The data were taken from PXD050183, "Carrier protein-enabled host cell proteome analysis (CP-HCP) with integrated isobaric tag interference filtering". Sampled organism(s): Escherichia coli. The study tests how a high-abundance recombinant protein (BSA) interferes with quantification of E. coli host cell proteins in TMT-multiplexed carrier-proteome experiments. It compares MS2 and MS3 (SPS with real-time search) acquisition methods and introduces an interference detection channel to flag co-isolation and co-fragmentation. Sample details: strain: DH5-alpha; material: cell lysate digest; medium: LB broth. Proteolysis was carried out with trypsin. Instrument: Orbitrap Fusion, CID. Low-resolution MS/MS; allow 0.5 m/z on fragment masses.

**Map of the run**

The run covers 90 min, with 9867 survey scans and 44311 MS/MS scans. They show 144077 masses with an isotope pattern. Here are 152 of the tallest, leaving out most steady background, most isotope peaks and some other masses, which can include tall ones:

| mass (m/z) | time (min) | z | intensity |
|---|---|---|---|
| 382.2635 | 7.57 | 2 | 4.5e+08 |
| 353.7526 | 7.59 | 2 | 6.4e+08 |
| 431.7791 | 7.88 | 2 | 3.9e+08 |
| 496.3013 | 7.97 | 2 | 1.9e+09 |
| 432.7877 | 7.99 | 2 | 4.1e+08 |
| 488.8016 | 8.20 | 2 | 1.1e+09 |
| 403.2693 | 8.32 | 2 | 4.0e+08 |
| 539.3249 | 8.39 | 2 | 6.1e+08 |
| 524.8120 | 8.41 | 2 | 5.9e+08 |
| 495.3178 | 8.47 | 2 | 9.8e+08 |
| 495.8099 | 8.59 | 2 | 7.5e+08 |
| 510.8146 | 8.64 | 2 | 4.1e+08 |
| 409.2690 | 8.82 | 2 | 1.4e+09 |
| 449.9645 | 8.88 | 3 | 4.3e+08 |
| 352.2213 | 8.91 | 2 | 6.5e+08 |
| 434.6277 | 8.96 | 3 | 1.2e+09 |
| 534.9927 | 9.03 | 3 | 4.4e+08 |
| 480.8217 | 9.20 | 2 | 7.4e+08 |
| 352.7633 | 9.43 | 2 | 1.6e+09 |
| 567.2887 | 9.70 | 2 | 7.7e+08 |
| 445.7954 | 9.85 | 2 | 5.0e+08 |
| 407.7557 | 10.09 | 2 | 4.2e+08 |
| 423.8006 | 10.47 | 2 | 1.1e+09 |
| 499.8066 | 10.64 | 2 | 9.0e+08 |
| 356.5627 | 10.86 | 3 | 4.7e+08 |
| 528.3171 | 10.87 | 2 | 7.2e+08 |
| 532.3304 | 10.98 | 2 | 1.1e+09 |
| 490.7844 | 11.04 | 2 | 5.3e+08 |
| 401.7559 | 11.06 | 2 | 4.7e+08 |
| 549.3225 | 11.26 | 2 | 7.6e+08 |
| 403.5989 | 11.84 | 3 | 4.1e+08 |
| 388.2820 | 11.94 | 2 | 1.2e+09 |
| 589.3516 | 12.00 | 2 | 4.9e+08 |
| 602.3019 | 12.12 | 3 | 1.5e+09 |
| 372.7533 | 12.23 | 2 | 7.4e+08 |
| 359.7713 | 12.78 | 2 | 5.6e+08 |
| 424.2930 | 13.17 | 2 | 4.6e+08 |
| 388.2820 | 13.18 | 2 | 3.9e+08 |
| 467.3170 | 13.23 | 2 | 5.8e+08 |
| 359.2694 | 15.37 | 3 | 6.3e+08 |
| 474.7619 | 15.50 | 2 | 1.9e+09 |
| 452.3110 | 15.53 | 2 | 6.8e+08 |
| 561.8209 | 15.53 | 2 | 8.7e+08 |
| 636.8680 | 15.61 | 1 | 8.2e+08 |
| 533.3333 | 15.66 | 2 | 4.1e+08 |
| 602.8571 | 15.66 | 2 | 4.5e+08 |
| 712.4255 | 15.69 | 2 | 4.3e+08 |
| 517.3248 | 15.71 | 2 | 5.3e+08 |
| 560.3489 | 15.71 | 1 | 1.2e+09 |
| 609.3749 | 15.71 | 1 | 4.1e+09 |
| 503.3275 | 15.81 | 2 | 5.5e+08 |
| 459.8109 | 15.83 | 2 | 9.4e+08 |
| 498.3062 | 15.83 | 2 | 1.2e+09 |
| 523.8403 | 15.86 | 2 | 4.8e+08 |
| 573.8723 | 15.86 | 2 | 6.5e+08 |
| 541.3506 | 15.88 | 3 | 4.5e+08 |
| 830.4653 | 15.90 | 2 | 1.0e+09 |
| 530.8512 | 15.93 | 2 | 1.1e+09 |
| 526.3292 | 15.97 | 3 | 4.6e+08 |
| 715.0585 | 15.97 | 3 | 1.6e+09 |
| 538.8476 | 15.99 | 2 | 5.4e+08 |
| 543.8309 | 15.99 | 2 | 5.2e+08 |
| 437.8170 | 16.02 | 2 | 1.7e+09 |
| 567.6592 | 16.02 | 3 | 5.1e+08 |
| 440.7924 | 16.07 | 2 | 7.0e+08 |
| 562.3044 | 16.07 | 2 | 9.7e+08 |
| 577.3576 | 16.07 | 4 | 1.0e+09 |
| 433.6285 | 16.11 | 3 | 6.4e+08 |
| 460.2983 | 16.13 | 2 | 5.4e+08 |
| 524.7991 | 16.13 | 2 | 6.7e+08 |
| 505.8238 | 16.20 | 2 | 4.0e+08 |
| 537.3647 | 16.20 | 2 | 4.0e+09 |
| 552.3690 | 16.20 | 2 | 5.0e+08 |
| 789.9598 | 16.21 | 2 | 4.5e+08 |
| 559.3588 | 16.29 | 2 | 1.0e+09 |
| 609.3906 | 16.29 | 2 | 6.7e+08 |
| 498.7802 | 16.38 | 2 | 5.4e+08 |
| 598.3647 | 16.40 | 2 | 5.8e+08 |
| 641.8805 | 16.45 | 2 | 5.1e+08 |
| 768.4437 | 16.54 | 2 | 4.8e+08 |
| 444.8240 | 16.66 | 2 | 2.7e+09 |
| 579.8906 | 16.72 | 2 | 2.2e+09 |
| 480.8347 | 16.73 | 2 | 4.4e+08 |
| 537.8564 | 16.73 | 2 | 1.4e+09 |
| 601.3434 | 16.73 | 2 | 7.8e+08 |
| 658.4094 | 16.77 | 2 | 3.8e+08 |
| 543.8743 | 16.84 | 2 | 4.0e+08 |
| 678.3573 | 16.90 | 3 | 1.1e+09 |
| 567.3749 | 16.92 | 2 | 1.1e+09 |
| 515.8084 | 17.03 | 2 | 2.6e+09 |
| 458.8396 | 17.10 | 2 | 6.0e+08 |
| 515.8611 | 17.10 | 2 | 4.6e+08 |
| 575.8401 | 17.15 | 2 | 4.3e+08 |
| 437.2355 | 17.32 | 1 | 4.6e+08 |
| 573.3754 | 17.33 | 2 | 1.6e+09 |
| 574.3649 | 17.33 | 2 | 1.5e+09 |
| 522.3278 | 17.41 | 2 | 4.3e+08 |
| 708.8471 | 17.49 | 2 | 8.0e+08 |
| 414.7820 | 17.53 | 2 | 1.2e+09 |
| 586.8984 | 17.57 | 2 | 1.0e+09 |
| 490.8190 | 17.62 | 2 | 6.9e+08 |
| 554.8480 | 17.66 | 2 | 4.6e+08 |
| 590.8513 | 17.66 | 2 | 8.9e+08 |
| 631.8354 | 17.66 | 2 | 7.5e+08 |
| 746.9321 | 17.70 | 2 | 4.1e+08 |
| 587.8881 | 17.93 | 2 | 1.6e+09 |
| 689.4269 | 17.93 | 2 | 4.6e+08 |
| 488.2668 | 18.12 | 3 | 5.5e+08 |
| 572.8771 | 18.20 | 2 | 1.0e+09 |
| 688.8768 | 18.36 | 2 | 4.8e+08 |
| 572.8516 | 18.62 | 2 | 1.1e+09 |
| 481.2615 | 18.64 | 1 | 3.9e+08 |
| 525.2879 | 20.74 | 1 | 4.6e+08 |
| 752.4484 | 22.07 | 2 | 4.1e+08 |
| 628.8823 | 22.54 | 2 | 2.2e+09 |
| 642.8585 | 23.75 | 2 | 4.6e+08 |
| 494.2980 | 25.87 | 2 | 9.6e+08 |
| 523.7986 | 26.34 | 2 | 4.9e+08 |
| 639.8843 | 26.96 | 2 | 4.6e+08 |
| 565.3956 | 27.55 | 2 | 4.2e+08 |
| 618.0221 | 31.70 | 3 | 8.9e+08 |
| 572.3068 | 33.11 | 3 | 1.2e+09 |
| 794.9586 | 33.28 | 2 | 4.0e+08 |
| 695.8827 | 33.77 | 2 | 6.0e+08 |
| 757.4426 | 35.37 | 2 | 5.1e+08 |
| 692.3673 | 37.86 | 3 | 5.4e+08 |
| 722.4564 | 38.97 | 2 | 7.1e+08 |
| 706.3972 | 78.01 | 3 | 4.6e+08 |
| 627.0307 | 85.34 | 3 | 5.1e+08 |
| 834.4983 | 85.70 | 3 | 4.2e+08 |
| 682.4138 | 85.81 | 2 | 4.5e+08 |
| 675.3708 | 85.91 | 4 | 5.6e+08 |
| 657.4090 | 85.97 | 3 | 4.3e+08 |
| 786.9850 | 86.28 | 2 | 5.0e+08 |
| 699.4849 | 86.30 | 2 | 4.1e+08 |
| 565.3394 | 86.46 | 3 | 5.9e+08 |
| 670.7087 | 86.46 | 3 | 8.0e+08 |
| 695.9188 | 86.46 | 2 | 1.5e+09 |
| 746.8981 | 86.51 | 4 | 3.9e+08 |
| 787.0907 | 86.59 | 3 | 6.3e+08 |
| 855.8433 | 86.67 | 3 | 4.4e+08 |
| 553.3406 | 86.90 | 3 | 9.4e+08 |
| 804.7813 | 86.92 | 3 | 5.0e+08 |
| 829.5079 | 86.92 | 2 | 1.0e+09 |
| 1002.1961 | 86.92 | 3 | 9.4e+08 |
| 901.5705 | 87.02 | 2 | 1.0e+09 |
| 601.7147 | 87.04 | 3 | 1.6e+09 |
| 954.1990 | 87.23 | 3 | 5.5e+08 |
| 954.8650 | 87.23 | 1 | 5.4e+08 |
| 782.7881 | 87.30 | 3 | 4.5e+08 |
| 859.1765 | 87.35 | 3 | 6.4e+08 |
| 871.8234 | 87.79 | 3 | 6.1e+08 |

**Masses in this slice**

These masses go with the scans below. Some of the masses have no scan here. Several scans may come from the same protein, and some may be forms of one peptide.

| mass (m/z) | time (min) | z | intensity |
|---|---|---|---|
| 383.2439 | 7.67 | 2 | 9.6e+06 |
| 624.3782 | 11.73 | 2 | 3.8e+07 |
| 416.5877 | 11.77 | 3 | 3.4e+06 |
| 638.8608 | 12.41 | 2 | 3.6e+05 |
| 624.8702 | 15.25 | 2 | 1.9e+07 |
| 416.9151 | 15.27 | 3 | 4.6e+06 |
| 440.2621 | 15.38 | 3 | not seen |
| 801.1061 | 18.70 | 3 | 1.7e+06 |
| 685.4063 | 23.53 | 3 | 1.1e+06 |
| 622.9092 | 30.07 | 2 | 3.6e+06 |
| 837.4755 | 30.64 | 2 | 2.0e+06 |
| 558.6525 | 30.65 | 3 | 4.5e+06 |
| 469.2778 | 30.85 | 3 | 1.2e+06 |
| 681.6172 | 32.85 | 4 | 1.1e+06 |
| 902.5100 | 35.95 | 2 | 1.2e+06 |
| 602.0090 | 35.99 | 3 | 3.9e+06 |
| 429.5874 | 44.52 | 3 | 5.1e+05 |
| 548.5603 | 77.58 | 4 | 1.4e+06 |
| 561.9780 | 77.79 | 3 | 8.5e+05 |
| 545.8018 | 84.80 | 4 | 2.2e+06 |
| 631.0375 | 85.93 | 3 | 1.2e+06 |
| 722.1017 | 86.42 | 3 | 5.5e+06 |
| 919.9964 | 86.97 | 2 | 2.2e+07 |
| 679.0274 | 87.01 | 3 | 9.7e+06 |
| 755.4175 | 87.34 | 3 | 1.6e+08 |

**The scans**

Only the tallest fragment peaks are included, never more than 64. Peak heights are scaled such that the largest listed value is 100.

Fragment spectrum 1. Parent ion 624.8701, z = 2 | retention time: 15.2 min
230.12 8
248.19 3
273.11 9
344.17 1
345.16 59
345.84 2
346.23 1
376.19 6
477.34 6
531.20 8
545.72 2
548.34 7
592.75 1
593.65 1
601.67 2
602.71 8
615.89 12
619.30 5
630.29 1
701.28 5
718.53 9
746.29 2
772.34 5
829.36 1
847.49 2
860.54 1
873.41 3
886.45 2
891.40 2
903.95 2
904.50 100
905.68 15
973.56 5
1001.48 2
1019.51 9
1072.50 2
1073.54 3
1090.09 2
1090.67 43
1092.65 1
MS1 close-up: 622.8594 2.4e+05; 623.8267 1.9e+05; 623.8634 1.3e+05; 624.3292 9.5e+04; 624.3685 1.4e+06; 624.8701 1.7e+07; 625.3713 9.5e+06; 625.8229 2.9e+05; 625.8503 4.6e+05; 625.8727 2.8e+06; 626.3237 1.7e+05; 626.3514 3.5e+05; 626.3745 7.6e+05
Putative peptide: (tmt)-N(deam)GEVAATK(tmt)
Posterior probability: 0.98
Annotated peaks:
230.12 8 none
248.19 3 none
273.11 9 none
344.17 1 none
345.16 59 b1
345.84 2 none
346.23 1 none
376.19 6 y1
477.34 6 y2
531.20 8 b3
545.72 2 none
548.34 7 y3
592.75 1 none
593.65 1 none
601.67 2 none
602.71 8 none
615.89 12 p-H2O++
619.30 5 y4
630.29 1 b4
701.28 5 b5
718.53 9 y5
746.29 2 none
772.34 5 b6
829.36 1 none
847.49 2 none
860.54 1 none
873.41 3 b7
886.45 2 y7-H2O
891.40 2 none
903.95 2 none
904.50 100 y7
905.68 15 y7 isotope
973.56 5 none
1001.48 2 none
1019.51 9 none
1072.50 2 none
1073.54 3 none
1090.09 2 none
1090.67 43 none
1092.65 1 none

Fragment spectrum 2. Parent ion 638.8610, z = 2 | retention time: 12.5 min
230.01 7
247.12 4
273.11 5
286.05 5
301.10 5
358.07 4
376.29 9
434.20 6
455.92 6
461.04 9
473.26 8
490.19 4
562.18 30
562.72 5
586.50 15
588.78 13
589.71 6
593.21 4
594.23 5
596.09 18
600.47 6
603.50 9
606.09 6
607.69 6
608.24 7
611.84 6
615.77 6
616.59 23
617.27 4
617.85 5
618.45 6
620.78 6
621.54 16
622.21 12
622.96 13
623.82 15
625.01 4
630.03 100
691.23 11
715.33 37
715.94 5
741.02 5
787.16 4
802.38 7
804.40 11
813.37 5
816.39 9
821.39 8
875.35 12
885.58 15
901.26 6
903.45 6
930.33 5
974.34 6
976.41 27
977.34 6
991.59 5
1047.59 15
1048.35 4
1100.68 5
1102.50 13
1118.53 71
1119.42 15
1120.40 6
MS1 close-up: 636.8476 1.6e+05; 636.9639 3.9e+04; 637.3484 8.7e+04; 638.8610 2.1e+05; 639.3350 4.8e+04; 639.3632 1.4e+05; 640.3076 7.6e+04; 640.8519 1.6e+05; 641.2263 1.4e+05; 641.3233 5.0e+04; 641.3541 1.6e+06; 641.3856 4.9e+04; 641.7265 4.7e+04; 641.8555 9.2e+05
Putative peptide: (tmt)-ATAIESTAQR
Posterior probability: 0.99
Annotated peaks:
230.01 7 none
247.12 4 none
273.11 5 a1
286.05 5 y2-NH3
301.10 5 b1
358.07 4 none
376.29 9 none
434.20 6 none
455.92 6 none
461.04 9 none
473.26 8 b3
490.19 4 none
562.18 30 y5
562.72 5 none
586.50 15 none
588.78 13 none
589.71 6 none
593.21 4 none
594.23 5 none
596.09 18 none
600.47 6 none
603.50 9 none
606.09 6 none
607.69 6 none
608.24 7 none
611.84 6 none
615.77 6 none
616.59 23 none
617.27 4 none
617.85 5 none
618.45 6 none
620.78 6 none
621.54 16 none
622.21 12 none
622.96 13 none
623.82 15 none
625.01 4 none
630.03 100 p-H2O++
691.23 11 y6
715.33 37 b5
715.94 5 none
741.02 5 none
787.16 4 none
802.38 7 b6
804.40 11 y7
813.37 5 none
816.39 9 none
821.39 8 none
875.35 12 y8
885.58 15 none
901.26 6 none
903.45 6 b7
930.33 5 none
974.34 6 b8
976.41 27 y9
977.34 6 y9 isotope
991.59 5 none
1047.59 15 none
1048.35 4 none
1100.68 5 none
1102.50 13 b9
1118.53 71 none
1119.42 15 none
1120.40 6 none

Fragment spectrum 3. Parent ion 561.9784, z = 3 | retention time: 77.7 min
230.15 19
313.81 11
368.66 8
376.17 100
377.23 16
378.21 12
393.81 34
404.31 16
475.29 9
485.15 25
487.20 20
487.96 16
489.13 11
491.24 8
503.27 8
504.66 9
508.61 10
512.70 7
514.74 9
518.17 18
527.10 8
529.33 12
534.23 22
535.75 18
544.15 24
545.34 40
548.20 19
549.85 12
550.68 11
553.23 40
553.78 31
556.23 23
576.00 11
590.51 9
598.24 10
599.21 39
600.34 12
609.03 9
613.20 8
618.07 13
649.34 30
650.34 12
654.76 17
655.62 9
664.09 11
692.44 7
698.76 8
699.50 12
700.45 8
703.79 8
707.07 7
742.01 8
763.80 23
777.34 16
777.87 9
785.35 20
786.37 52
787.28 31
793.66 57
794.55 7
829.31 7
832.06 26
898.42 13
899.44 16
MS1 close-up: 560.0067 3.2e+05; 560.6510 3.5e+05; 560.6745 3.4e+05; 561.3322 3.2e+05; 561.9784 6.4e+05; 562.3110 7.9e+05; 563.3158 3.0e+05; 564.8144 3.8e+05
Putative peptide: (tmt)-SGPQWLHDFVLR
Posterior probability: 0.99
Annotated peaks:
230.15 19 none
313.81 11 none
368.66 8 none
376.17 100 none
377.23 16 none
378.21 12 none
393.81 34 y6++
404.31 16 none
475.29 9 none
485.15 25 none
487.20 20 none
487.96 16 none
489.13 11 none
491.24 8 none
503.27 8 none
504.66 9 none
508.61 10 none
512.70 7 none
514.74 9 none
518.17 18 b7++
527.10 8 none
529.33 12 none
534.23 22 y4
535.75 18 none
544.15 24 none
545.34 40 none
548.20 19 none
549.85 12 none
550.68 11 none
553.23 40 none
553.78 31 none
556.23 23 p-H2O+++
576.00 11 b8++
590.51 9 none
598.24 10 none
599.21 39 b4
600.34 12 b4 isotope
609.03 9 none
613.20 8 none
618.07 13 none
649.34 30 y5
650.34 12 y5 isotope
654.76 17 none
655.62 9 none
664.09 11 none
692.44 7 none
698.76 8 b10++
699.50 12 none
700.45 8 none
703.79 8 none
707.07 7 none
742.01 8 none
763.80 23 none
777.34 16 none
777.87 9 none
785.35 20 b5
786.37 52 y6
787.28 31 y6 isotope
793.66 57 none
794.55 7 none
829.31 7 none
832.06 26 none
898.42 13 b6
899.44 16 y7

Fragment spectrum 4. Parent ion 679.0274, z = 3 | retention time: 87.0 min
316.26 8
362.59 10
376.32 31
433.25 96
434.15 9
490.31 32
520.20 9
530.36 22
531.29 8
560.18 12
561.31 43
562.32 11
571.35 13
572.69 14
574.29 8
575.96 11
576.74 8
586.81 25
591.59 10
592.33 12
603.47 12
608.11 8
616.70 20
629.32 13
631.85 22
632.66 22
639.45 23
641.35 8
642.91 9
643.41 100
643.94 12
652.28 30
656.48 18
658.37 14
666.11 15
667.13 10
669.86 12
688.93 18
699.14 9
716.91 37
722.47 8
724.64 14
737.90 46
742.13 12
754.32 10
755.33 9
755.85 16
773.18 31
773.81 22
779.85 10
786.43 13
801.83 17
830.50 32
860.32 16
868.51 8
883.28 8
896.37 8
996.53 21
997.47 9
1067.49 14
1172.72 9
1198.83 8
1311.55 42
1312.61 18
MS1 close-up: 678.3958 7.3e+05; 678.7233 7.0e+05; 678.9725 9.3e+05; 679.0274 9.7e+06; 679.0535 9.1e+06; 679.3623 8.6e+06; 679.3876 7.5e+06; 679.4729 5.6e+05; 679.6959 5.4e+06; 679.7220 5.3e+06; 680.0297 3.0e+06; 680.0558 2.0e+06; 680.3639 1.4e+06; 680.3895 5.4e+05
Putative peptide: MIAPILDEIADEYQGK(tmt)
Posterior probability: 0.99
Annotated peaks:
316.26 8 b3
362.59 10 none
376.32 31 y1
433.25 96 y2
434.15 9 y2 isotope
490.31 32 none
520.20 9 y7++
530.36 22 none
531.29 8 none
560.18 12 none
561.31 43 y3
562.32 11 y3 isotope
571.35 13 none
572.69 14 none
574.29 8 none
575.96 11 none
576.74 8 none
586.81 25 none
591.59 10 none
592.33 12 none
603.47 12 none
608.11 8 none
616.70 20 none
629.32 13 none
631.85 22 none
632.66 22 none
639.45 23 b6
641.35 8 y9++
642.91 9 none
643.41 100 none
643.94 12 none
652.28 30 none
656.48 18 b12++
658.37 14 none
666.11 15 none
667.13 10 none
669.86 12 none
688.93 18 none
699.14 9 y10++
716.91 37 none
722.47 8 none
724.64 14 none
737.90 46 b13++
742.13 12 none
754.32 10 b7
755.33 9 none
755.85 16 y11++
773.18 31 none
773.81 22 none
779.85 10 none
786.43 13 none
801.83 17 b14++
830.50 32 b15++
860.32 16 y13++
868.51 8 none
883.28 8 none
896.37 8 none
996.53 21 b9
997.47 9 b9 isotope
1067.49 14 b10
1172.72 9 none
1198.83 8 none
1311.55 42 b12
1312.61 18 b12 isotope

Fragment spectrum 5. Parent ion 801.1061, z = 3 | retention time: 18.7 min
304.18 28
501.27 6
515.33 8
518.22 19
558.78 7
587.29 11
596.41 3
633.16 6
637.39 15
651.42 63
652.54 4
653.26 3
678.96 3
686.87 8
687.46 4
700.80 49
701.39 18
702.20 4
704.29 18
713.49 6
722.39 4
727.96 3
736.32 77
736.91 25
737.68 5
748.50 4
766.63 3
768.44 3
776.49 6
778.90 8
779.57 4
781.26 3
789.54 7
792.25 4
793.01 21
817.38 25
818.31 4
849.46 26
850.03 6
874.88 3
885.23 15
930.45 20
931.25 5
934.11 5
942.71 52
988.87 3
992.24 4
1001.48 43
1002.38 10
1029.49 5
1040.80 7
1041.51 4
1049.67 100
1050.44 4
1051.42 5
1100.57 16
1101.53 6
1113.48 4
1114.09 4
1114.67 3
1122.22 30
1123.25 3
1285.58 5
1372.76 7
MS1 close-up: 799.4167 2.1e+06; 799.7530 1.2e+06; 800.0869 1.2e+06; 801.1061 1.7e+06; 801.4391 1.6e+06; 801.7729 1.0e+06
Putative peptide: (tmt)-K(tmt)GC(cam)PQSGQVAIIADVDER
Posterior probability: 0.99
Annotated peaks:
304.18 28 y2
501.27 6 none
515.33 8 b5++
518.22 19 y4
558.78 7 b6++
587.29 11 b7++ or b1
596.41 3 none
633.16 6 y5
637.39 15 none
651.42 63 b8++
652.54 4 none
653.26 3 none
678.96 3 none
686.87 8 y13++
687.46 4 none
700.80 49 b9++
701.39 18 none
702.20 4 none
704.29 18 y6
713.49 6 none
722.39 4 none
727.96 3 none
736.32 77 b10++
736.91 25 none
737.68 5 none
748.50 4 none
766.63 3 none
768.44 3 none
776.49 6 a3
778.90 8 none
779.57 4 none
781.26 3 none
789.54 7 none
792.25 4 none
793.01 21 b11++
817.38 25 y7
818.31 4 y7 isotope
849.46 26 b12++
850.03 6 none
874.88 3 none
885.23 15 b13++
930.45 20 y8
931.25 5 none
934.11 5 none
942.71 52 b14++
988.87 3 none
992.24 4 b15++
1001.48 43 y9
1002.38 10 y9 isotope
1029.49 5 b5
1040.80 7 none
1041.51 4 none
1049.67 100 b16++
1050.44 4 none
1051.42 5 none
1100.57 16 y10
1101.53 6 y10 isotope
1113.48 4 none
1114.09 4 b17++
1114.67 3 none
1122.22 30 none
1123.25 3 none
1285.58 5 y12
1372.76 7 y13

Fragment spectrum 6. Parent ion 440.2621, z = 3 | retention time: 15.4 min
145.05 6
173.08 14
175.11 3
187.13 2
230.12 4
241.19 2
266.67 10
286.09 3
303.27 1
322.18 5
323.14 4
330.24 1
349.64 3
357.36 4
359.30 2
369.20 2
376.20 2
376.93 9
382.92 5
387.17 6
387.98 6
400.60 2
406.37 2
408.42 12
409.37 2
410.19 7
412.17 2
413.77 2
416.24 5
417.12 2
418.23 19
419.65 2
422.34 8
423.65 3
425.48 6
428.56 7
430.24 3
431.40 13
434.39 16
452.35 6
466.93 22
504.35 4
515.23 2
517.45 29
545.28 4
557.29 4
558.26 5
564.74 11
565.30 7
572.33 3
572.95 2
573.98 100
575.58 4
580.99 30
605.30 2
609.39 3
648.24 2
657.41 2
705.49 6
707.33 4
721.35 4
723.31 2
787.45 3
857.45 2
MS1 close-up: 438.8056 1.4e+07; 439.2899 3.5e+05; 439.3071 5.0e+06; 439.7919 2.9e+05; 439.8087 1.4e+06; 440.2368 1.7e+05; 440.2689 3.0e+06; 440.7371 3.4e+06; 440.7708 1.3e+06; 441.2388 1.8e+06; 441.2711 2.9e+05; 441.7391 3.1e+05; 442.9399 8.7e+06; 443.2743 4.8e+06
Putative peptide: TALTPHPPQK(tmt)
Posterior probability: 0.99
Annotated peaks:
145.05 6 a2
173.08 14 b2
175.11 3 none
187.13 2 none
230.12 4 none
241.19 2 none
266.67 10 none
286.09 3 b3
303.27 1 none
322.18 5 none
323.14 4 none
330.24 1 none
349.64 3 none
357.36 4 none
359.30 2 none
369.20 2 b4-H2O
376.20 2 y1
376.93 9 none
382.92 5 none
387.17 6 b4
387.98 6 none
400.60 2 none
406.37 2 none
408.42 12 b8++
409.37 2 none
410.19 7 none
412.17 2 none
413.77 2 none
416.24 5 none
417.12 2 none
418.23 19 y5++
419.65 2 none
422.34 8 none
423.65 3 none
425.48 6 none
428.56 7 none
430.24 3 none
431.40 13 none
434.39 16 p-H2O+++
452.35 6 none
466.93 22 y6++
504.35 4 y2
515.23 2 none
517.45 29 y7++
545.28 4 none
557.29 4 none
558.26 5 none
564.74 11 y8-H2O++
565.30 7 none
572.33 3 none
572.95 2 none
573.98 100 y8++
575.58 4 none
580.99 30 none
605.30 2 none
609.39 3 y9++
648.24 2 none
657.41 2 none
705.49 6 none
707.33 4 none
721.35 4 none
723.31 2 none
787.45 3 none
857.45 2 none

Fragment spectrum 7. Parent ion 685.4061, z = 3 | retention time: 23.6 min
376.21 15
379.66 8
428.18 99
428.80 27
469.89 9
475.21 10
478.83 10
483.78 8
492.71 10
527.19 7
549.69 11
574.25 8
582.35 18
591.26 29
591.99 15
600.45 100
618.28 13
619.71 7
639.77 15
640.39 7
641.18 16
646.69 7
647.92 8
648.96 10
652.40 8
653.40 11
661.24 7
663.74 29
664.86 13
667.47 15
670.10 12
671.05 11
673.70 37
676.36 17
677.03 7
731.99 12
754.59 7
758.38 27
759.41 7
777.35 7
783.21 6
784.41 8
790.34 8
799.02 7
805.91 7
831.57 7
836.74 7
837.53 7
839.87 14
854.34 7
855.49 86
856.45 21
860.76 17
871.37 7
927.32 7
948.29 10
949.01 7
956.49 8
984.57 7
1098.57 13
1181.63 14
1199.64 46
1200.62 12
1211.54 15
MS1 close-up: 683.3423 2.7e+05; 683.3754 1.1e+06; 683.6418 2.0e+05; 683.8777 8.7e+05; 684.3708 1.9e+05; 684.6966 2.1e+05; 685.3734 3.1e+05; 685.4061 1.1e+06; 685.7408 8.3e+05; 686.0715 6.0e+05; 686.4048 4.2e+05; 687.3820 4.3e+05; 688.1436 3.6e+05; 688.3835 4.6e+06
Putative peptide: DK(tmt)TPLSLNTPPGEVK(tmt)
Posterior probability: 0.99
Annotated peaks:
376.21 15 y1
379.66 8 y5++
428.18 99 y6++
428.80 27 none
469.89 9 y7-H2O++
475.21 10 y2
478.83 10 y7++
483.78 8 b7-H2O++
492.71 10 b7++
527.19 7 none
549.69 11 b8++
574.25 8 b3
582.35 18 none
591.26 29 b9-H2O++
591.99 15 none
600.45 100 b9++
618.28 13 none
619.71 7 none
639.77 15 b10-H2O++
640.39 7 none
641.18 16 none
646.69 7 none
647.92 8 none
648.96 10 b10++
652.40 8 none
653.40 11 b4-H2O
661.24 7 y4
663.74 29 none
664.86 13 none
667.47 15 none
670.10 12 none
671.05 11 none
673.70 37 none
676.36 17 none
677.03 7 none
731.99 12 y12-H2O++
754.59 7 none
758.38 27 y5
759.41 7 y5 isotope
777.35 7 none
783.21 6 none
784.41 8 b5
790.34 8 b13++
799.02 7 none
805.91 7 none
831.57 7 none
836.74 7 none
837.53 7 none
839.87 14 b14++
854.34 7 b6-NH3
855.49 86 y6
856.45 21 y6 isotope
860.76 17 none
871.37 7 b6
927.32 7 none
948.29 10 none
949.01 7 none
956.49 8 y7
984.57 7 b7
1098.57 13 b8
1181.63 14 b9-H2O
1199.64 46 b9
1200.62 12 b9 isotope
1211.54 15 none

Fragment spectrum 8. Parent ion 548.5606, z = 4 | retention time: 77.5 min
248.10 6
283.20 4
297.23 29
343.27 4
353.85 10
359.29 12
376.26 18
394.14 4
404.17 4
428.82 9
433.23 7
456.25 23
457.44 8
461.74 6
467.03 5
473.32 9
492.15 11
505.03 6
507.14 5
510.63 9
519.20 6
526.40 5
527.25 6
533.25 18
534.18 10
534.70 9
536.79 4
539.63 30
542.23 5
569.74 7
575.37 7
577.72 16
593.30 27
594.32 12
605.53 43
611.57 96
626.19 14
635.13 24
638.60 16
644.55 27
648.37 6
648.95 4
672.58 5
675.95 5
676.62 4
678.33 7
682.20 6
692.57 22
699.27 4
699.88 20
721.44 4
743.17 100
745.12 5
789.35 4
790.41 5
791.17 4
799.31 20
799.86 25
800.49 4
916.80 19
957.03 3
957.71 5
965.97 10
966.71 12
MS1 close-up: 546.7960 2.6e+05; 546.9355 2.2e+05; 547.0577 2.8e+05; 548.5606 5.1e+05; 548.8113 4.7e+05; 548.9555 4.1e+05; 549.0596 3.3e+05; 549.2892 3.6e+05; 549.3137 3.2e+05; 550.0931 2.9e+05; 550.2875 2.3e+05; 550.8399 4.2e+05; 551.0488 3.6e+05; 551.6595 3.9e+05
Putative peptide: (tmt)-IIHLTDDSFDTDVLK(tmt) at M+1
Posterior probability: 0.99
Annotated peaks:
248.10 6 none
283.20 4 none
297.23 29 b3++
343.27 4 b1
353.85 10 b4++
359.29 12 none
376.26 18 y1
394.14 4 none
404.17 4 none
428.82 9 none
433.23 7 none
456.25 23 b2
457.44 8 b2 isotope
461.74 6 none
467.03 5 none
473.32 9 none
492.15 11 none
505.03 6 none
507.14 5 none
510.63 9 none
519.20 6 b7++
526.40 5 none
527.25 6 none
533.25 18 none
534.18 10 none
534.70 9 none
536.79 4 none
539.63 30 none
542.23 5 none
569.74 7 none
575.37 7 b3-H2O
577.72 16 y8++
593.30 27 b3
594.32 12 b3 isotope
605.53 43 none
611.57 96 none
626.19 14 none
635.13 24 y9++
638.60 16 none
644.55 27 none
648.37 6 none
648.95 4 none
672.58 5 none
675.95 5 none
676.62 4 none
678.33 7 none
682.20 6 none
692.57 22 y10++
699.27 4 none
699.88 20 none
721.44 4 none
743.17 100 y11++
745.12 5 none
789.35 4 b5-H2O
790.41 5 none
791.17 4 none
799.31 20 none
799.86 25 y12++
800.49 4 none
916.80 19 none
957.03 3 none
957.71 5 none
965.97 10 none
966.71 12 none

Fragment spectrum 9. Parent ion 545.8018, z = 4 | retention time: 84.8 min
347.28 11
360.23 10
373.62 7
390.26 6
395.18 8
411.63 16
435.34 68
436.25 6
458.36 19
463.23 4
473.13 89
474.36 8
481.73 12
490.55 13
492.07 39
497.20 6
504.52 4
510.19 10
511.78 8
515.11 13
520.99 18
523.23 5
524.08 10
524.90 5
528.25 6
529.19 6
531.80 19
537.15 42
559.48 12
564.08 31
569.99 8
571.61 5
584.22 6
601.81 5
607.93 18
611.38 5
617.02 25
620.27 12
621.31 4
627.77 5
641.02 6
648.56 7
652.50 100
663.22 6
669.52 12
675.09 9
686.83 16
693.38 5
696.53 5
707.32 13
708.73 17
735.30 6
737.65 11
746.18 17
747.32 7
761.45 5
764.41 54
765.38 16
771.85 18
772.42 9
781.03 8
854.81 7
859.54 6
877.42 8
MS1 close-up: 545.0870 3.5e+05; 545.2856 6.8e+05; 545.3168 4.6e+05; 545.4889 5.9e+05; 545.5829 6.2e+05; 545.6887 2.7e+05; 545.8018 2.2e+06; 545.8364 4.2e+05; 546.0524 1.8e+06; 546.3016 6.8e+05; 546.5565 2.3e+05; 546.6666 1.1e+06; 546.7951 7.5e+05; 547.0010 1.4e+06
Putative peptide: (tmt)-HVGVAPADAANALGSFINAR
Posterior probability: 0.99
Annotated peaks:
347.28 11 b5++
360.23 10 y3
373.62 7 none
390.26 6 none
395.18 8 none
411.63 16 none
435.34 68 none
436.25 6 none
458.36 19 none
463.23 4 none
473.13 89 y4
474.36 8 none
481.73 12 none
490.55 13 none
492.07 39 none
497.20 6 none
504.52 4 none
510.19 10 none
511.78 8 none
515.11 13 none
520.99 18 none
523.23 5 b3
524.08 10 none
524.90 5 none
528.25 6 none
529.19 6 none
531.80 19 y10++
537.15 42 none
559.48 12 none
564.08 31 none
569.99 8 none
571.61 5 none
584.22 6 none
601.81 5 none
607.93 18 b11-H2O++
611.38 5 none
617.02 25 b11++
620.27 12 y5
621.31 4 y5 isotope
627.77 5 none
641.02 6 none
648.56 7 none
652.50 100 b12++
663.22 6 none
669.52 12 none
675.09 9 none
686.83 16 none
693.38 5 b5
696.53 5 none
707.32 13 y6
708.73 17 b13++
735.30 6 none
737.65 11 b14++
746.18 17 none
747.32 7 none
761.45 5 none
764.41 54 y7
765.38 16 y7 isotope
771.85 18 none
772.42 9 none
781.03 8 b15++
854.81 7 none
859.54 6 none
877.42 8 y8

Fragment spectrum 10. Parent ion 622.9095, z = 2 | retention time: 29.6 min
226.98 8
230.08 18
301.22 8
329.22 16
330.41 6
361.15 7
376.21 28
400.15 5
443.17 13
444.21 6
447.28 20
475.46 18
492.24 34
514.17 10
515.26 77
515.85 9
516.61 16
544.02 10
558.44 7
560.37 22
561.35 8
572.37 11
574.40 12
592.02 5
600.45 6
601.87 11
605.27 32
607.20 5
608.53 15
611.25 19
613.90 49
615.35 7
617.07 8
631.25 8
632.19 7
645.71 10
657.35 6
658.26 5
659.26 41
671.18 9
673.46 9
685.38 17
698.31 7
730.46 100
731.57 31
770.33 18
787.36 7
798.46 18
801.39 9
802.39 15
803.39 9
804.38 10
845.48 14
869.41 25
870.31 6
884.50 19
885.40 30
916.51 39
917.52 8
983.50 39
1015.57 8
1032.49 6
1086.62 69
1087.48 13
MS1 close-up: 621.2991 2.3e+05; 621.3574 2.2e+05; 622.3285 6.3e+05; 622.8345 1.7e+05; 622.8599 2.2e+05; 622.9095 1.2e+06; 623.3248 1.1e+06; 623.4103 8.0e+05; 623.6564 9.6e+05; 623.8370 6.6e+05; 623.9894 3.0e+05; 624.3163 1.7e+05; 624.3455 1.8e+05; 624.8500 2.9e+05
Putative peptide: (tmt)-VADGLLAK(tmt)
Posterior probability: 0.99
Annotated peaks:
226.98 8 none
230.08 18 none
301.22 8 a1
329.22 16 b1
330.41 6 none
361.15 7 none
376.21 28 y1
400.15 5 b2
443.17 13 none
444.21 6 none
447.28 20 y2
475.46 18 none
492.24 34 none
514.17 10 none
515.26 77 b3
515.85 9 none
516.61 16 none
544.02 10 none
558.44 7 none
560.37 22 y3
561.35 8 y3 isotope
572.37 11 b4
574.40 12 none
592.02 5 none
600.45 6 none
601.87 11 none
605.27 32 none
607.20 5 none
608.53 15 none
611.25 19 none
613.90 49 p-H2O++
615.35 7 none
617.07 8 none
631.25 8 none
632.19 7 none
645.71 10 none
657.35 6 a5
658.26 5 none
659.26 41 none
671.18 9 none
673.46 9 y4
685.38 17 b5
698.31 7 none
730.46 100 y5
731.57 31 y5 isotope
770.33 18 none
787.36 7 none
798.46 18 b6
801.39 9 none
802.39 15 none
803.39 9 none
804.38 10 none
845.48 14 y6
869.41 25 b7
870.31 6 b7 isotope
884.50 19 none
885.40 30 none
916.51 39 y7
917.52 8 y7 isotope
983.50 39 none
1015.57 8 none
1032.49 6 none
1086.62 69 none
1087.48 13 none

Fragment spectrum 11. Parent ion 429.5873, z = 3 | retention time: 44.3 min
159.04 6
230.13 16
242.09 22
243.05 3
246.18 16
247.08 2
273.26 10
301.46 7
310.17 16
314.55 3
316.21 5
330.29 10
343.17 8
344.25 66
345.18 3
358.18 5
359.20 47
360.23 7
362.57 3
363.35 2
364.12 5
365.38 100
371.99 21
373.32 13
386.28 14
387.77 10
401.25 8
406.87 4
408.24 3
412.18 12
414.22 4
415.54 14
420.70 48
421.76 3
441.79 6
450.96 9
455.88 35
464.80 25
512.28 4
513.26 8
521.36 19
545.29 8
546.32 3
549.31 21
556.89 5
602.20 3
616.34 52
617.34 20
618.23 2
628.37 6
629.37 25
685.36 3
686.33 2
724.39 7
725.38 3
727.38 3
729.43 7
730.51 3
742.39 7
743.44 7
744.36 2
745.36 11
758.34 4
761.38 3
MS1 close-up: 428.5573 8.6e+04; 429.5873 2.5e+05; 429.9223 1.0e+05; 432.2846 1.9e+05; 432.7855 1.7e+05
Putative peptide: (tmt)-EAQLADAIAR
Posterior probability: 0.65
Annotated peaks:
159.04 6 none
230.13 16 none
242.09 22 none
243.05 3 none
246.18 16 y2
247.08 2 none
273.26 10 y5++
301.46 7 none
310.17 16 none
314.55 3 none
316.21 5 none
330.29 10 none
343.17 8 none
344.25 66 none
345.18 3 none
358.18 5 none
359.20 47 y3 or b1
360.23 7 none
362.57 3 none
363.35 2 none
364.12 5 none
365.38 100 y7++
371.99 21 b5++
373.32 13 none
386.28 14 none
387.77 10 none
401.25 8 none
406.87 4 none
408.24 3 none
412.18 12 b2-H2O or y4-H2O
414.22 4 none
415.54 14 none
420.70 48 none
421.76 3 none
441.79 6 none
450.96 9 none
455.88 35 b7-H2O++ or y9-H2O++
464.80 25 y9++ or b7++
512.28 4 none
513.26 8 none
521.36 19 b8++
545.29 8 y5
546.32 3 y5 isotope
549.31 21 none
556.89 5 none
602.20 3 none
616.34 52 y6
617.34 20 y6 isotope
618.23 2 none
628.37 6 none
629.37 25 none
685.36 3 none
686.33 2 none
724.39 7 none
725.38 3 none
727.38 3 none
729.43 7 y7
730.51 3 y7 isotope
742.39 7 b5
743.44 7 none
744.36 2 none
745.36 11 none
758.34 4 none
761.38 3 none

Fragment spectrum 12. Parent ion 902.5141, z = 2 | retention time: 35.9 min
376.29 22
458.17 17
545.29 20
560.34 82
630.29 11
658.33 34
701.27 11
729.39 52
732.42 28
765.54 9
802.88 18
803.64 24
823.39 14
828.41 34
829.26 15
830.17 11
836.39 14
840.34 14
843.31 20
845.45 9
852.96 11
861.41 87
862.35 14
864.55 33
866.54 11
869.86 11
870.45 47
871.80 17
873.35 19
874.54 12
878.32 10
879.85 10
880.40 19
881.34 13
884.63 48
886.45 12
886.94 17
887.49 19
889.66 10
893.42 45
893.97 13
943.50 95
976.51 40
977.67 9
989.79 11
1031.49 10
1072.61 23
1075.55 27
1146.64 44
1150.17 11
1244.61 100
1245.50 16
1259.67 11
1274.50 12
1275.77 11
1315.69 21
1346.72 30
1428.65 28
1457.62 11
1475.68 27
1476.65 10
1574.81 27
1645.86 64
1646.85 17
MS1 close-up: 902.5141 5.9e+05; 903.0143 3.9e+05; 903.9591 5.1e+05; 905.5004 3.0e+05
Putative peptide: (tmt)-VESLAVDEGDAIK(tmt)
Posterior probability: 0.99
Annotated peaks:
376.29 22 y1
458.17 17 b2
545.29 20 b3
560.34 82 y3
630.29 11 y10++ or a4
658.33 34 b4
701.27 11 none
729.39 52 b5
732.42 28 y5
765.54 9 none
802.88 18 none
803.64 24 none
823.39 14 none
828.41 34 b6
829.26 15 b6 isotope
830.17 11 none
836.39 14 none
840.34 14 none
843.31 20 none
845.45 9 none
852.96 11 none
861.41 87 y6
862.35 14 y6 isotope
864.55 33 none
866.54 11 none
869.86 11 none
870.45 47 none
871.80 17 none
873.35 19 none
874.54 12 none
878.32 10 none
879.85 10 none
880.40 19 none
881.34 13 none
884.63 48 none
886.45 12 none
886.94 17 none
887.49 19 none
889.66 10 none
893.42 45 p-H2O++
893.97 13 none
943.50 95 b7
976.51 40 y7
977.67 9 y7 isotope
989.79 11 none
1031.49 10 none
1072.61 23 b8
1075.55 27 y8
1146.64 44 y9
1150.17 11 none
1244.61 100 b10
1245.50 16 b10 isotope
1259.67 11 y10
1274.50 12 none
1275.77 11 none
1315.69 21 b11
1346.72 30 y11
1428.65 28 b12
1457.62 11 none
1475.68 27 y12
1476.65 10 y12 isotope
1574.81 27 none
1645.86 64 none
1646.85 17 none

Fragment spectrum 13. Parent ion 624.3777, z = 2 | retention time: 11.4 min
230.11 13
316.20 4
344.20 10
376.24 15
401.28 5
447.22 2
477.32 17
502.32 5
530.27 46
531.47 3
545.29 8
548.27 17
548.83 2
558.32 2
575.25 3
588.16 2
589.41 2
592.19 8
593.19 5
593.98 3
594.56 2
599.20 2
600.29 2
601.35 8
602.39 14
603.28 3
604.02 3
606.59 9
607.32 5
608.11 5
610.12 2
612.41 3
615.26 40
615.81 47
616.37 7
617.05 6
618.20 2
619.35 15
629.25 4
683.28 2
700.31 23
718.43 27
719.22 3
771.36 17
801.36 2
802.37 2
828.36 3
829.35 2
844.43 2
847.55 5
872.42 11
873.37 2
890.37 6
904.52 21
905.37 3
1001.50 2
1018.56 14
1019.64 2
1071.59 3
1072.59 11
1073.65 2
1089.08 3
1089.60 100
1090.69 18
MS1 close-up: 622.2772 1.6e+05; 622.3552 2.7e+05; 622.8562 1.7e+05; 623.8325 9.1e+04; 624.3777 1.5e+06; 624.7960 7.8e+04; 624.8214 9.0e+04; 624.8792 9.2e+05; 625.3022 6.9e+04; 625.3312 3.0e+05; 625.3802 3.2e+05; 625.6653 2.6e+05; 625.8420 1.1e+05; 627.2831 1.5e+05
Against scan 1, the neutral mass is about 0.98 Da lighter. Shared peaks include scan 1's y1, y2, y3, y4, y5 and y7.
Putative peptide: (tmt)-NGEVAATK(tmt)
Posterior probability: 0.99
Annotated peaks:
230.11 13 none
316.20 4 a1
344.20 10 b1
376.24 15 y1
401.28 5 b2
447.22 2 none
477.32 17 y2
502.32 5 a3
530.27 46 b3
531.47 3 none
545.29 8 none
548.27 17 y3
548.83 2 none
558.32 2 none
575.25 3 none
588.16 2 none
589.41 2 none
592.19 8 none
593.19 5 none
593.98 3 none
594.56 2 none
599.20 2 none
600.29 2 none
601.35 8 y4-H2O or a4
602.39 14 y4-NH3
603.28 3 y4-NH3 isotope
604.02 3 none
606.59 9 none
607.32 5 none
608.11 5 none
610.12 2 none
612.41 3 b4-NH3
615.26 40 none
615.81 47 p-H2O++
616.37 7 none
617.05 6 none
618.20 2 none
619.35 15 y4
629.25 4 b4
683.28 2 b5-NH3
700.31 23 b5
718.43 27 y5
719.22 3 none
771.36 17 b6
801.36 2 none
802.37 2 none
828.36 3 none
829.35 2 none
844.43 2 none
847.55 5 y6
872.42 11 b7
873.37 2 b7 isotope
890.37 6 none
904.52 21 y7
905.37 3 y7 isotope
1001.50 2 none
1018.56 14 none
1019.64 2 none
1071.59 3 none
1072.59 11 none
1073.65 2 none
1089.08 3 none
1089.60 100 none
1090.69 18 none

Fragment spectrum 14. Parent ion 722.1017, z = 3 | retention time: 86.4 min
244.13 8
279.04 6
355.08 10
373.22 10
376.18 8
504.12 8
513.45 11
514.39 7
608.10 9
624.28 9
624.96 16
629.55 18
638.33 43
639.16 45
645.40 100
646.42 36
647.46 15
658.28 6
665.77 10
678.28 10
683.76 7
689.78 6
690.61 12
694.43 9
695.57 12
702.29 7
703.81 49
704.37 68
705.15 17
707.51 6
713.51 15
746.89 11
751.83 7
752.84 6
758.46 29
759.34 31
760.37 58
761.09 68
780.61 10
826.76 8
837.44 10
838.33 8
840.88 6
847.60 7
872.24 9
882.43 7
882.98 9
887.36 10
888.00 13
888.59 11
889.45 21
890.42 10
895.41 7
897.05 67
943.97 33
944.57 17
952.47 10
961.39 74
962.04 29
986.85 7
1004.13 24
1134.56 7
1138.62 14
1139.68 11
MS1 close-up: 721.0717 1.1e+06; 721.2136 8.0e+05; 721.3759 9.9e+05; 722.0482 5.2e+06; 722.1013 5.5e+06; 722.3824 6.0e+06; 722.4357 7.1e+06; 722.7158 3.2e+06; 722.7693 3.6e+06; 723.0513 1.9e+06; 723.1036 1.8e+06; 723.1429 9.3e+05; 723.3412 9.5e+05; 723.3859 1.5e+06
Putative peptide: (tmt)-AVIPVAGLGMHMLPATK(tmt)
Posterior probability: 0.99
Annotated peaks:
244.13 8 none
279.04 6 none
355.08 10 none
373.22 10 none
376.18 8 y1
504.12 8 none
513.45 11 b3
514.39 7 none
608.10 9 y9++
624.28 9 none
624.96 16 none
629.55 18 b11-H2O++
638.33 43 b11++
639.16 45 none
645.40 100 y4
646.42 36 y4 isotope
647.46 15 none
658.28 6 none
665.77 10 none
678.28 10 none
683.76 7 y11-H2O++
689.78 6 none
690.61 12 none
694.43 9 none
695.57 12 none
702.29 7 none
703.81 49 none
704.37 68 b12++
705.15 17 none
707.51 6 none
713.51 15 none
746.89 11 none
751.83 7 none
752.84 6 none
758.46 29 y5
759.34 31 none
760.37 58 b13++
761.09 68 none
780.61 10 b6
826.76 8 y14++
837.44 10 b7
838.33 8 none
840.88 6 none
847.60 7 none
872.24 9 none
882.43 7 none
882.98 9 y15++
887.36 10 none
888.00 13 none
888.59 11 none
889.45 21 y6
890.42 10 y6 isotope
895.41 7 none
897.05 67 none
943.97 33 none
944.57 17 none
952.47 10 none
961.39 74 none
962.04 29 none
986.85 7 none
1004.13 24 none
1134.56 7 none
1138.62 14 b10
1139.68 11 b10 isotope

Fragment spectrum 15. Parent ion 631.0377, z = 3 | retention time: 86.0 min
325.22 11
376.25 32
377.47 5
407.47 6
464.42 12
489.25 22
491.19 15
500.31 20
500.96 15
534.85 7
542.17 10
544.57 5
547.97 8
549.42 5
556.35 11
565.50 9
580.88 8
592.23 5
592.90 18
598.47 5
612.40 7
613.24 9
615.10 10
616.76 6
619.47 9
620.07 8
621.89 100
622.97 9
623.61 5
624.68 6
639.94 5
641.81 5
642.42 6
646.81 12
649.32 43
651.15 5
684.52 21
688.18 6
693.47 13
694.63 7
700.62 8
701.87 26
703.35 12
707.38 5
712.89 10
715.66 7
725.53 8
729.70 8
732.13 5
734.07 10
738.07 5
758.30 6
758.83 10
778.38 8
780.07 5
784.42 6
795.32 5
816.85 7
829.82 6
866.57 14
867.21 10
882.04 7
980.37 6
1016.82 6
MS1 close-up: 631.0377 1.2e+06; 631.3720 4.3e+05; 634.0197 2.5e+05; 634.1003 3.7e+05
Putative peptide: (tmt)-VLNFPQSNLC(cam)LK(tmt)
Posterior probability: 0.99
Annotated peaks:
325.22 11 y3++
376.25 32 y1
377.47 5 none
407.47 6 none
464.42 12 none
489.25 22 y2
491.19 15 none
500.31 20 none
500.96 15 none
534.85 7 none
542.17 10 none
544.57 5 none
547.97 8 none
549.42 5 none
556.35 11 b3
565.50 9 b8++
580.88 8 none
592.23 5 none
592.90 18 none
598.47 5 none
612.40 7 none
613.24 9 none
615.10 10 none
616.76 6 none
619.47 9 none
620.07 8 none
621.89 100 b9++
622.97 9 none
623.61 5 none
624.68 6 none
639.94 5 none
641.81 5 none
642.42 6 none
646.81 12 none
649.32 43 y3
651.15 5 none
684.52 21 none
688.18 6 none
693.47 13 none
694.63 7 none
700.62 8 none
701.87 26 b10++
703.35 12 b4
707.38 5 none
712.89 10 none
715.66 7 none
725.53 8 y10++
729.70 8 none
732.13 5 none
734.07 10 none
738.07 5 none
758.30 6 none
758.83 10 b11++
778.38 8 none
780.07 5 none
784.42 6 none
795.32 5 none
816.85 7 none
829.82 6 none
866.57 14 none
867.21 10 none
882.04 7 none
980.37 6 none
1016.82 6 none

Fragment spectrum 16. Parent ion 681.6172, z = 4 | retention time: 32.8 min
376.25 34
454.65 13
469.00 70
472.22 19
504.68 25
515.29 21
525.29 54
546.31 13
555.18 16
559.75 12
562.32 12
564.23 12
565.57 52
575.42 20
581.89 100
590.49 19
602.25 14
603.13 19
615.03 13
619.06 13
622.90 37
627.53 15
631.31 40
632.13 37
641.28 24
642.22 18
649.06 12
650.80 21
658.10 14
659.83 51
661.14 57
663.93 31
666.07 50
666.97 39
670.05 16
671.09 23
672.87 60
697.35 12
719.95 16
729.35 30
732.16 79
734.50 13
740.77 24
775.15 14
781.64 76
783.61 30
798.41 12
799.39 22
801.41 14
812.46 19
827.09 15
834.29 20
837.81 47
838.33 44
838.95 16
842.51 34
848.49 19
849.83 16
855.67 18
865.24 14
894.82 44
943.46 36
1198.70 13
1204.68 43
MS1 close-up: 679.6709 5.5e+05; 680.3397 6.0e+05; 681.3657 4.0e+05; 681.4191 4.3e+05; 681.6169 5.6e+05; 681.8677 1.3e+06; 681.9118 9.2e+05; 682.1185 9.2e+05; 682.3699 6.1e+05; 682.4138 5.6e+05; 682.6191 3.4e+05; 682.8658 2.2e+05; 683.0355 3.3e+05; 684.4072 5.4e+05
Putative peptide: (tmt)-TAQPGDHILVMSN(deam)GGFGGIHQK(tmt)
Posterior probability: 0.70
Also possible: (tmt)-TAQPGDHILVMSNGGFGGIHQ(deam)K(tmt) [0.05]
The site of the modification is ambiguous.
Annotated peaks for the leading candidate:
376.25 34 y1
454.65 13 none
469.00 70 b7++
472.22 19 none
504.68 25 none
515.29 21 none
525.29 54 b8++
546.31 13 none
555.18 16 none
559.75 12 none
562.32 12 none
564.23 12 none
565.57 52 y9++
575.42 20 none
581.89 100 b9++
590.49 19 none
602.25 14 none
603.13 19 none
615.03 13 none
619.06 13 none
622.90 37 none
627.53 15 b4
631.31 40 b10++
632.13 37 none
641.28 24 y3
642.22 18 none
649.06 12 none
650.80 21 none
658.10 14 none
659.83 51 none
661.14 57 none
663.93 31 none
666.07 50 none
666.97 39 none
670.05 16 none
671.09 23 none
672.87 60 none
697.35 12 b11++
719.95 16 none
729.35 30 none
732.16 79 y12++ or y19+++
734.50 13 none
740.77 24 b12++ or b20+++
775.15 14 none
781.64 76 y13++
783.61 30 b21+++
798.41 12 none
799.39 22 b6
801.41 14 none
812.46 19 none
827.09 15 none
834.29 20 none
837.81 47 y14++
838.33 44 none
838.95 16 none
842.51 34 none
848.49 19 none
849.83 16 none
855.67 18 none
865.24 14 none
894.82 44 y15++
943.46 36 none
1198.70 13 none
1204.68 43 none

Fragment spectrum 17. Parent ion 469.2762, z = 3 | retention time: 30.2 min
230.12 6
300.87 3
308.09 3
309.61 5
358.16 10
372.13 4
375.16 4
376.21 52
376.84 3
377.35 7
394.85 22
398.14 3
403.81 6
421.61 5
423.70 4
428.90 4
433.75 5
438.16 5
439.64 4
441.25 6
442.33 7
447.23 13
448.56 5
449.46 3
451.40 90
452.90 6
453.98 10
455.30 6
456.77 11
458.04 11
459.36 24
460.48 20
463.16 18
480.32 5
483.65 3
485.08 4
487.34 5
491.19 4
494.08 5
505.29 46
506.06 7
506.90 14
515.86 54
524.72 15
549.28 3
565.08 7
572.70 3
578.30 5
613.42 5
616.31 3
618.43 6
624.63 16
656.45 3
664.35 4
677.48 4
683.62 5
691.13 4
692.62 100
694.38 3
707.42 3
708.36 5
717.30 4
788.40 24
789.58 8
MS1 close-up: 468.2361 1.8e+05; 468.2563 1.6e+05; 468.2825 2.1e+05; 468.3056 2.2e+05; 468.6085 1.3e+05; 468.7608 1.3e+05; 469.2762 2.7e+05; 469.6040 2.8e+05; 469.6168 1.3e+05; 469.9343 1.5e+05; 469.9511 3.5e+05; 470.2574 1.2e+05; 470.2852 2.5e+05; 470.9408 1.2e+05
Putative peptide: (tmt)-C(cam)VEAVLEK(tmt)
Posterior probability: 0.99
Annotated peaks:
230.12 6 none
300.87 3 none
308.09 3 none
309.61 5 none
358.16 10 y1-H2O
372.13 4 none
375.16 4 none
376.21 52 y1
376.84 3 none
377.35 7 none
394.85 22 y5++ or b5++
398.14 3 none
403.81 6 none
421.61 5 none
423.70 4 none
428.90 4 none
433.75 5 none
438.16 5 none
439.64 4 none
441.25 6 none
442.33 7 none
447.23 13 none
448.56 5 none
449.46 3 none
451.40 90 b6++
452.90 6 none
453.98 10 none
455.30 6 none
456.77 11 none
458.04 11 none
459.36 24 y6++
460.48 20 none
463.16 18 p-H2O+++
480.32 5 none
483.65 3 none
485.08 4 none
487.34 5 none
491.19 4 none
494.08 5 none
505.29 46 y2
506.06 7 none
506.90 14 b7-H2O++
515.86 54 b7++
524.72 15 none
549.28 3 none
565.08 7 none
572.70 3 none
578.30 5 none
613.42 5 none
616.31 3 none
618.43 6 none
624.63 16 none
656.45 3 none
664.35 4 none
677.48 4 none
683.62 5 none
691.13 4 none
692.62 100 none
694.38 3 none
707.42 3 none
708.36 5 none
717.30 4 none
788.40 24 b5 or y5
789.58 8 none

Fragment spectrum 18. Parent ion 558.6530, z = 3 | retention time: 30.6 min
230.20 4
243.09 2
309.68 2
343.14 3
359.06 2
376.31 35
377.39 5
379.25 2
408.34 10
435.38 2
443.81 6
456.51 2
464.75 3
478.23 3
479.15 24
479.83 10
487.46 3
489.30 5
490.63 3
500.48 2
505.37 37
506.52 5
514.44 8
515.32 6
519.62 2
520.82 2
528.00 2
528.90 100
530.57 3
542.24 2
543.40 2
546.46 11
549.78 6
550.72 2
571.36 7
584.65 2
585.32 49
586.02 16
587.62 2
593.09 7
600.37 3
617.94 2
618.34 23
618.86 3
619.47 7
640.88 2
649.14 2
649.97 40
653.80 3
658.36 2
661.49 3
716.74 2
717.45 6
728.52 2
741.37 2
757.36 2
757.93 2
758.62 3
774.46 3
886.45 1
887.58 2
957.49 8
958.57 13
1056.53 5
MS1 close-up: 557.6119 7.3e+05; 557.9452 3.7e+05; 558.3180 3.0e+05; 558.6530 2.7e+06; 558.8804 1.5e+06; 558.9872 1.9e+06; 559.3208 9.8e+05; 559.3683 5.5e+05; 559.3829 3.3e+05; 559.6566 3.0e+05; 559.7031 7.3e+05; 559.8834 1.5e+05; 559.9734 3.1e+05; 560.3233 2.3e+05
Compared with scan 17, this peptide measures about 268.13 Da heavier. Shared peaks include scan 17's y1 and y2. Moved by the same mass, divided by the ion's charge: that scan's b6++ to 585.32 (b9++ here), b7++ to 649.97 (b10++ here).
Putative peptide: (tmt)-GNPC(cam)VEAVLEK(tmt)
Posterior probability: 0.99
Annotated peaks:
230.20 4 none
243.09 2 none
309.68 2 none
343.14 3 none
359.06 2 none
376.31 35 y1
377.39 5 y1 isotope
379.25 2 none
408.34 10 none
435.38 2 none
443.81 6 b6++
456.51 2 none
464.75 3 none
478.23 3 none
479.15 24 b7++
479.83 10 none
487.46 3 none
489.30 5 none
490.63 3 none
500.48 2 none
505.37 37 y2
506.52 5 y2 isotope
514.44 8 none
515.32 6 none
519.62 2 none
520.82 2 none
528.00 2 none
528.90 100 b8++
530.57 3 none
542.24 2 none
543.40 2 none
546.46 11 none
549.78 6 none
550.72 2 none
571.36 7 none
584.65 2 none
585.32 49 b9++
586.02 16 none
587.62 2 none
593.09 7 none
600.37 3 y3-H2O
617.94 2 none
618.34 23 y3
618.86 3 none
619.47 7 none
640.88 2 none
649.14 2 none
649.97 40 b10++
653.80 3 none
658.36 2 b4
661.49 3 none
716.74 2 none
717.45 6 y4
728.52 2 none
741.37 2 none
757.36 2 b5
757.93 2 none
758.62 3 none
774.46 3 none
886.45 1 b6
887.58 2 none
957.49 8 b7
958.57 13 none
1056.53 5 b8

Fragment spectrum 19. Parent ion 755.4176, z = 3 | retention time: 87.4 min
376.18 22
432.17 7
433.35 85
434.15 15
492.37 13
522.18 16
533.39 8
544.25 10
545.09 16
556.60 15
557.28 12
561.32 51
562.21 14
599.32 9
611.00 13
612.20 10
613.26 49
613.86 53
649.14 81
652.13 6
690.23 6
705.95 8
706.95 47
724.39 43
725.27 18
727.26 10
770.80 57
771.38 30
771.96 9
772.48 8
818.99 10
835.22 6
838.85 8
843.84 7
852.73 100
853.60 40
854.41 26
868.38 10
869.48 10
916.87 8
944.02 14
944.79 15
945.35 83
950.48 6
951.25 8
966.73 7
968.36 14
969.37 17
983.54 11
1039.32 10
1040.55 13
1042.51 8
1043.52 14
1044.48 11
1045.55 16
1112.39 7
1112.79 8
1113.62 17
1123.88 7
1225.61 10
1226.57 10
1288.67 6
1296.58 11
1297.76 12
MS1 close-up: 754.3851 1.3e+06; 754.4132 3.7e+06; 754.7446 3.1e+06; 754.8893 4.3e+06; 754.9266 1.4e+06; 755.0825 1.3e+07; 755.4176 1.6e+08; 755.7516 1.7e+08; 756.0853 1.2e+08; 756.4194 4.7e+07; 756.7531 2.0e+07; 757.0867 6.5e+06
Compared with scan 4, the neutral mass is about 229.17 Da heavier. Shared peaks include that scan's y1, y2 and y3. Moved by the same mass, divided by the ion's charge: scan 4's b6 to 868.38, b7 to 983.54, b9 to 1225.61, b10 to 1296.58, b12++ to 770.80.
Putative peptide: (tmt)-MIAPILDEIADEYQGK(tmt)
Posterior probability: 0.99
Annotated peaks:
376.18 22 y1
432.17 7 none
433.35 85 y2
434.15 15 y2 isotope
492.37 13 none
522.18 16 none
533.39 8 none
544.25 10 y3-NH3
545.09 16 none
556.60 15 none
557.28 12 b8++
561.32 51 y3
562.21 14 y3 isotope
599.32 9 none
611.00 13 none
612.20 10 none
613.26 49 b9++
613.86 53 none
649.14 81 b10++
652.13 6 none
690.23 6 none
705.95 8 none
706.95 47 none
724.39 43 y4
725.27 18 y4 isotope
727.26 10 none
770.80 57 b12++
771.38 30 none
771.96 9 none
772.48 8 none
818.99 10 none
835.22 6 none
838.85 8 none
843.84 7 none
852.73 100 b13++
853.60 40 none
854.41 26 none
868.38 10 b6
869.48 10 none
916.87 8 b14++
944.02 14 none
944.79 15 none
945.35 83 b15++
950.48 6 y6-H2O
951.25 8 none
966.73 7 none
968.36 14 y6
969.37 17 none
983.54 11 b7
1039.32 10 y7
1040.55 13 none
1042.51 8 none
1043.52 14 none
1044.48 11 none
1045.55 16 none
1112.39 7 none
1112.79 8 b8
1113.62 17 none
1123.88 7 none
1225.61 10 b9
1226.57 10 b9 isotope
1288.67 6 none
1296.58 11 b10
1297.76 12 none

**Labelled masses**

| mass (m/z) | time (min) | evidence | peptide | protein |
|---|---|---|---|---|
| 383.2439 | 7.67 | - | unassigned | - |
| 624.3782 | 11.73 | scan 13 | (tmt)-NGEVAATK(tmt) | trxA |
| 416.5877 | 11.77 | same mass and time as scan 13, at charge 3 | (tmt)-NGEVAATK(tmt) | trxA |
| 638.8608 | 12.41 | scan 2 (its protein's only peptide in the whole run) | (tmt)-ATAIESTAQR | yibA (rests on one peptide) |
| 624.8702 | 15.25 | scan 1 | (tmt)-N(deam)GEVAATK(tmt) | trxA |
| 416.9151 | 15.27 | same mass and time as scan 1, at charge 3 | (tmt)-N(deam)GEVAATK(tmt) | trxA |
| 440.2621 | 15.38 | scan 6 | TALTPHPPQK(tmt) | appA |
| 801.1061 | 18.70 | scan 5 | (tmt)-K(tmt)GC(cam)PQSGQVAIIADVDER | appA |
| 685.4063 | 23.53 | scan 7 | DK(tmt)TPLSLNTPPGEVK(tmt) | appA |
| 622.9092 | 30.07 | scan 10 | (tmt)-VADGLLAK(tmt) | appA |
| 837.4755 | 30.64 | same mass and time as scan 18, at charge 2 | (tmt)-GNPC(cam)VEAVLEK(tmt) | mpl |
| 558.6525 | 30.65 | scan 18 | (tmt)-GNPC(cam)VEAVLEK(tmt) | mpl |
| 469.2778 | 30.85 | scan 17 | (tmt)-C(cam)VEAVLEK(tmt) | mpl |
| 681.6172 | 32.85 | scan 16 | (tmt)-TAQPGDHILVMSN(deam)GGFGGIHQK(tmt) (uncertain) | mpl, if the peptide is right |
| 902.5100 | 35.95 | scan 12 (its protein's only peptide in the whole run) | (tmt)-VESLAVDEGDAIK(tmt) | ybhG (rests on one peptide) |
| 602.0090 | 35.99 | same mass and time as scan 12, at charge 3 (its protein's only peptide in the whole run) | (tmt)-VESLAVDEGDAIK(tmt) | ybhG (rests on one peptide) |
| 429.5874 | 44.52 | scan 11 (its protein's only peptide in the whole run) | (tmt)-EAQLADAIAR (uncertain) | pxpA, if the peptide is right (rests on one peptide) |
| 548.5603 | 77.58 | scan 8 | (tmt)-IIHLTDDSFDTDVLK(tmt) at M+1 | trxA |
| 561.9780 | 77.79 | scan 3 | (tmt)-SGPQWLHDFVLR | mpl |
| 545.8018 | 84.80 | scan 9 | (tmt)-HVGVAPADAANALGSFINAR | mpl |
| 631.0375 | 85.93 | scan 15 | (tmt)-VLNFPQSNLC(cam)LK(tmt) | appA |
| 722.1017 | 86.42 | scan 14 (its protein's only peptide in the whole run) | (tmt)-AVIPVAGLGMHMLPATK(tmt) | galF (rests on one peptide) |
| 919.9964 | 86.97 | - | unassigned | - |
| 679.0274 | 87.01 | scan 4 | MIAPILDEIADEYQGK(tmt) | trxA |
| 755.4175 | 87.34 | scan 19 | (tmt)-MIAPILDEIADEYQGK(tmt) | trxA |

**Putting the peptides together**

- Scans 1, 4, 8, 13 and 19: 3 peptides of Thioredoxin 1 (trxA, P0AA27). These scans cover residues 5-19, 38-53 and 84-91 of its 109 residues.
- Scans 3, 9, 17 and 18: 4 peptides of UDP-N-acetylmuramate--L-alanyl-gamma-D-glutamyl-meso-2,6-diaminoheptandioate ligase (mpl, P37773). These scans cover residues 74-84, 90-101 and 293-312 of its 457 residues. Scan 16 may belong here too.
- Scans 5, 6, 7, 10 and 15: 5 peptides of Phytase AppA (appA, P07102). These scans cover residues 89-114, 191-202, 299-308 and 384-398 of its 432 residues.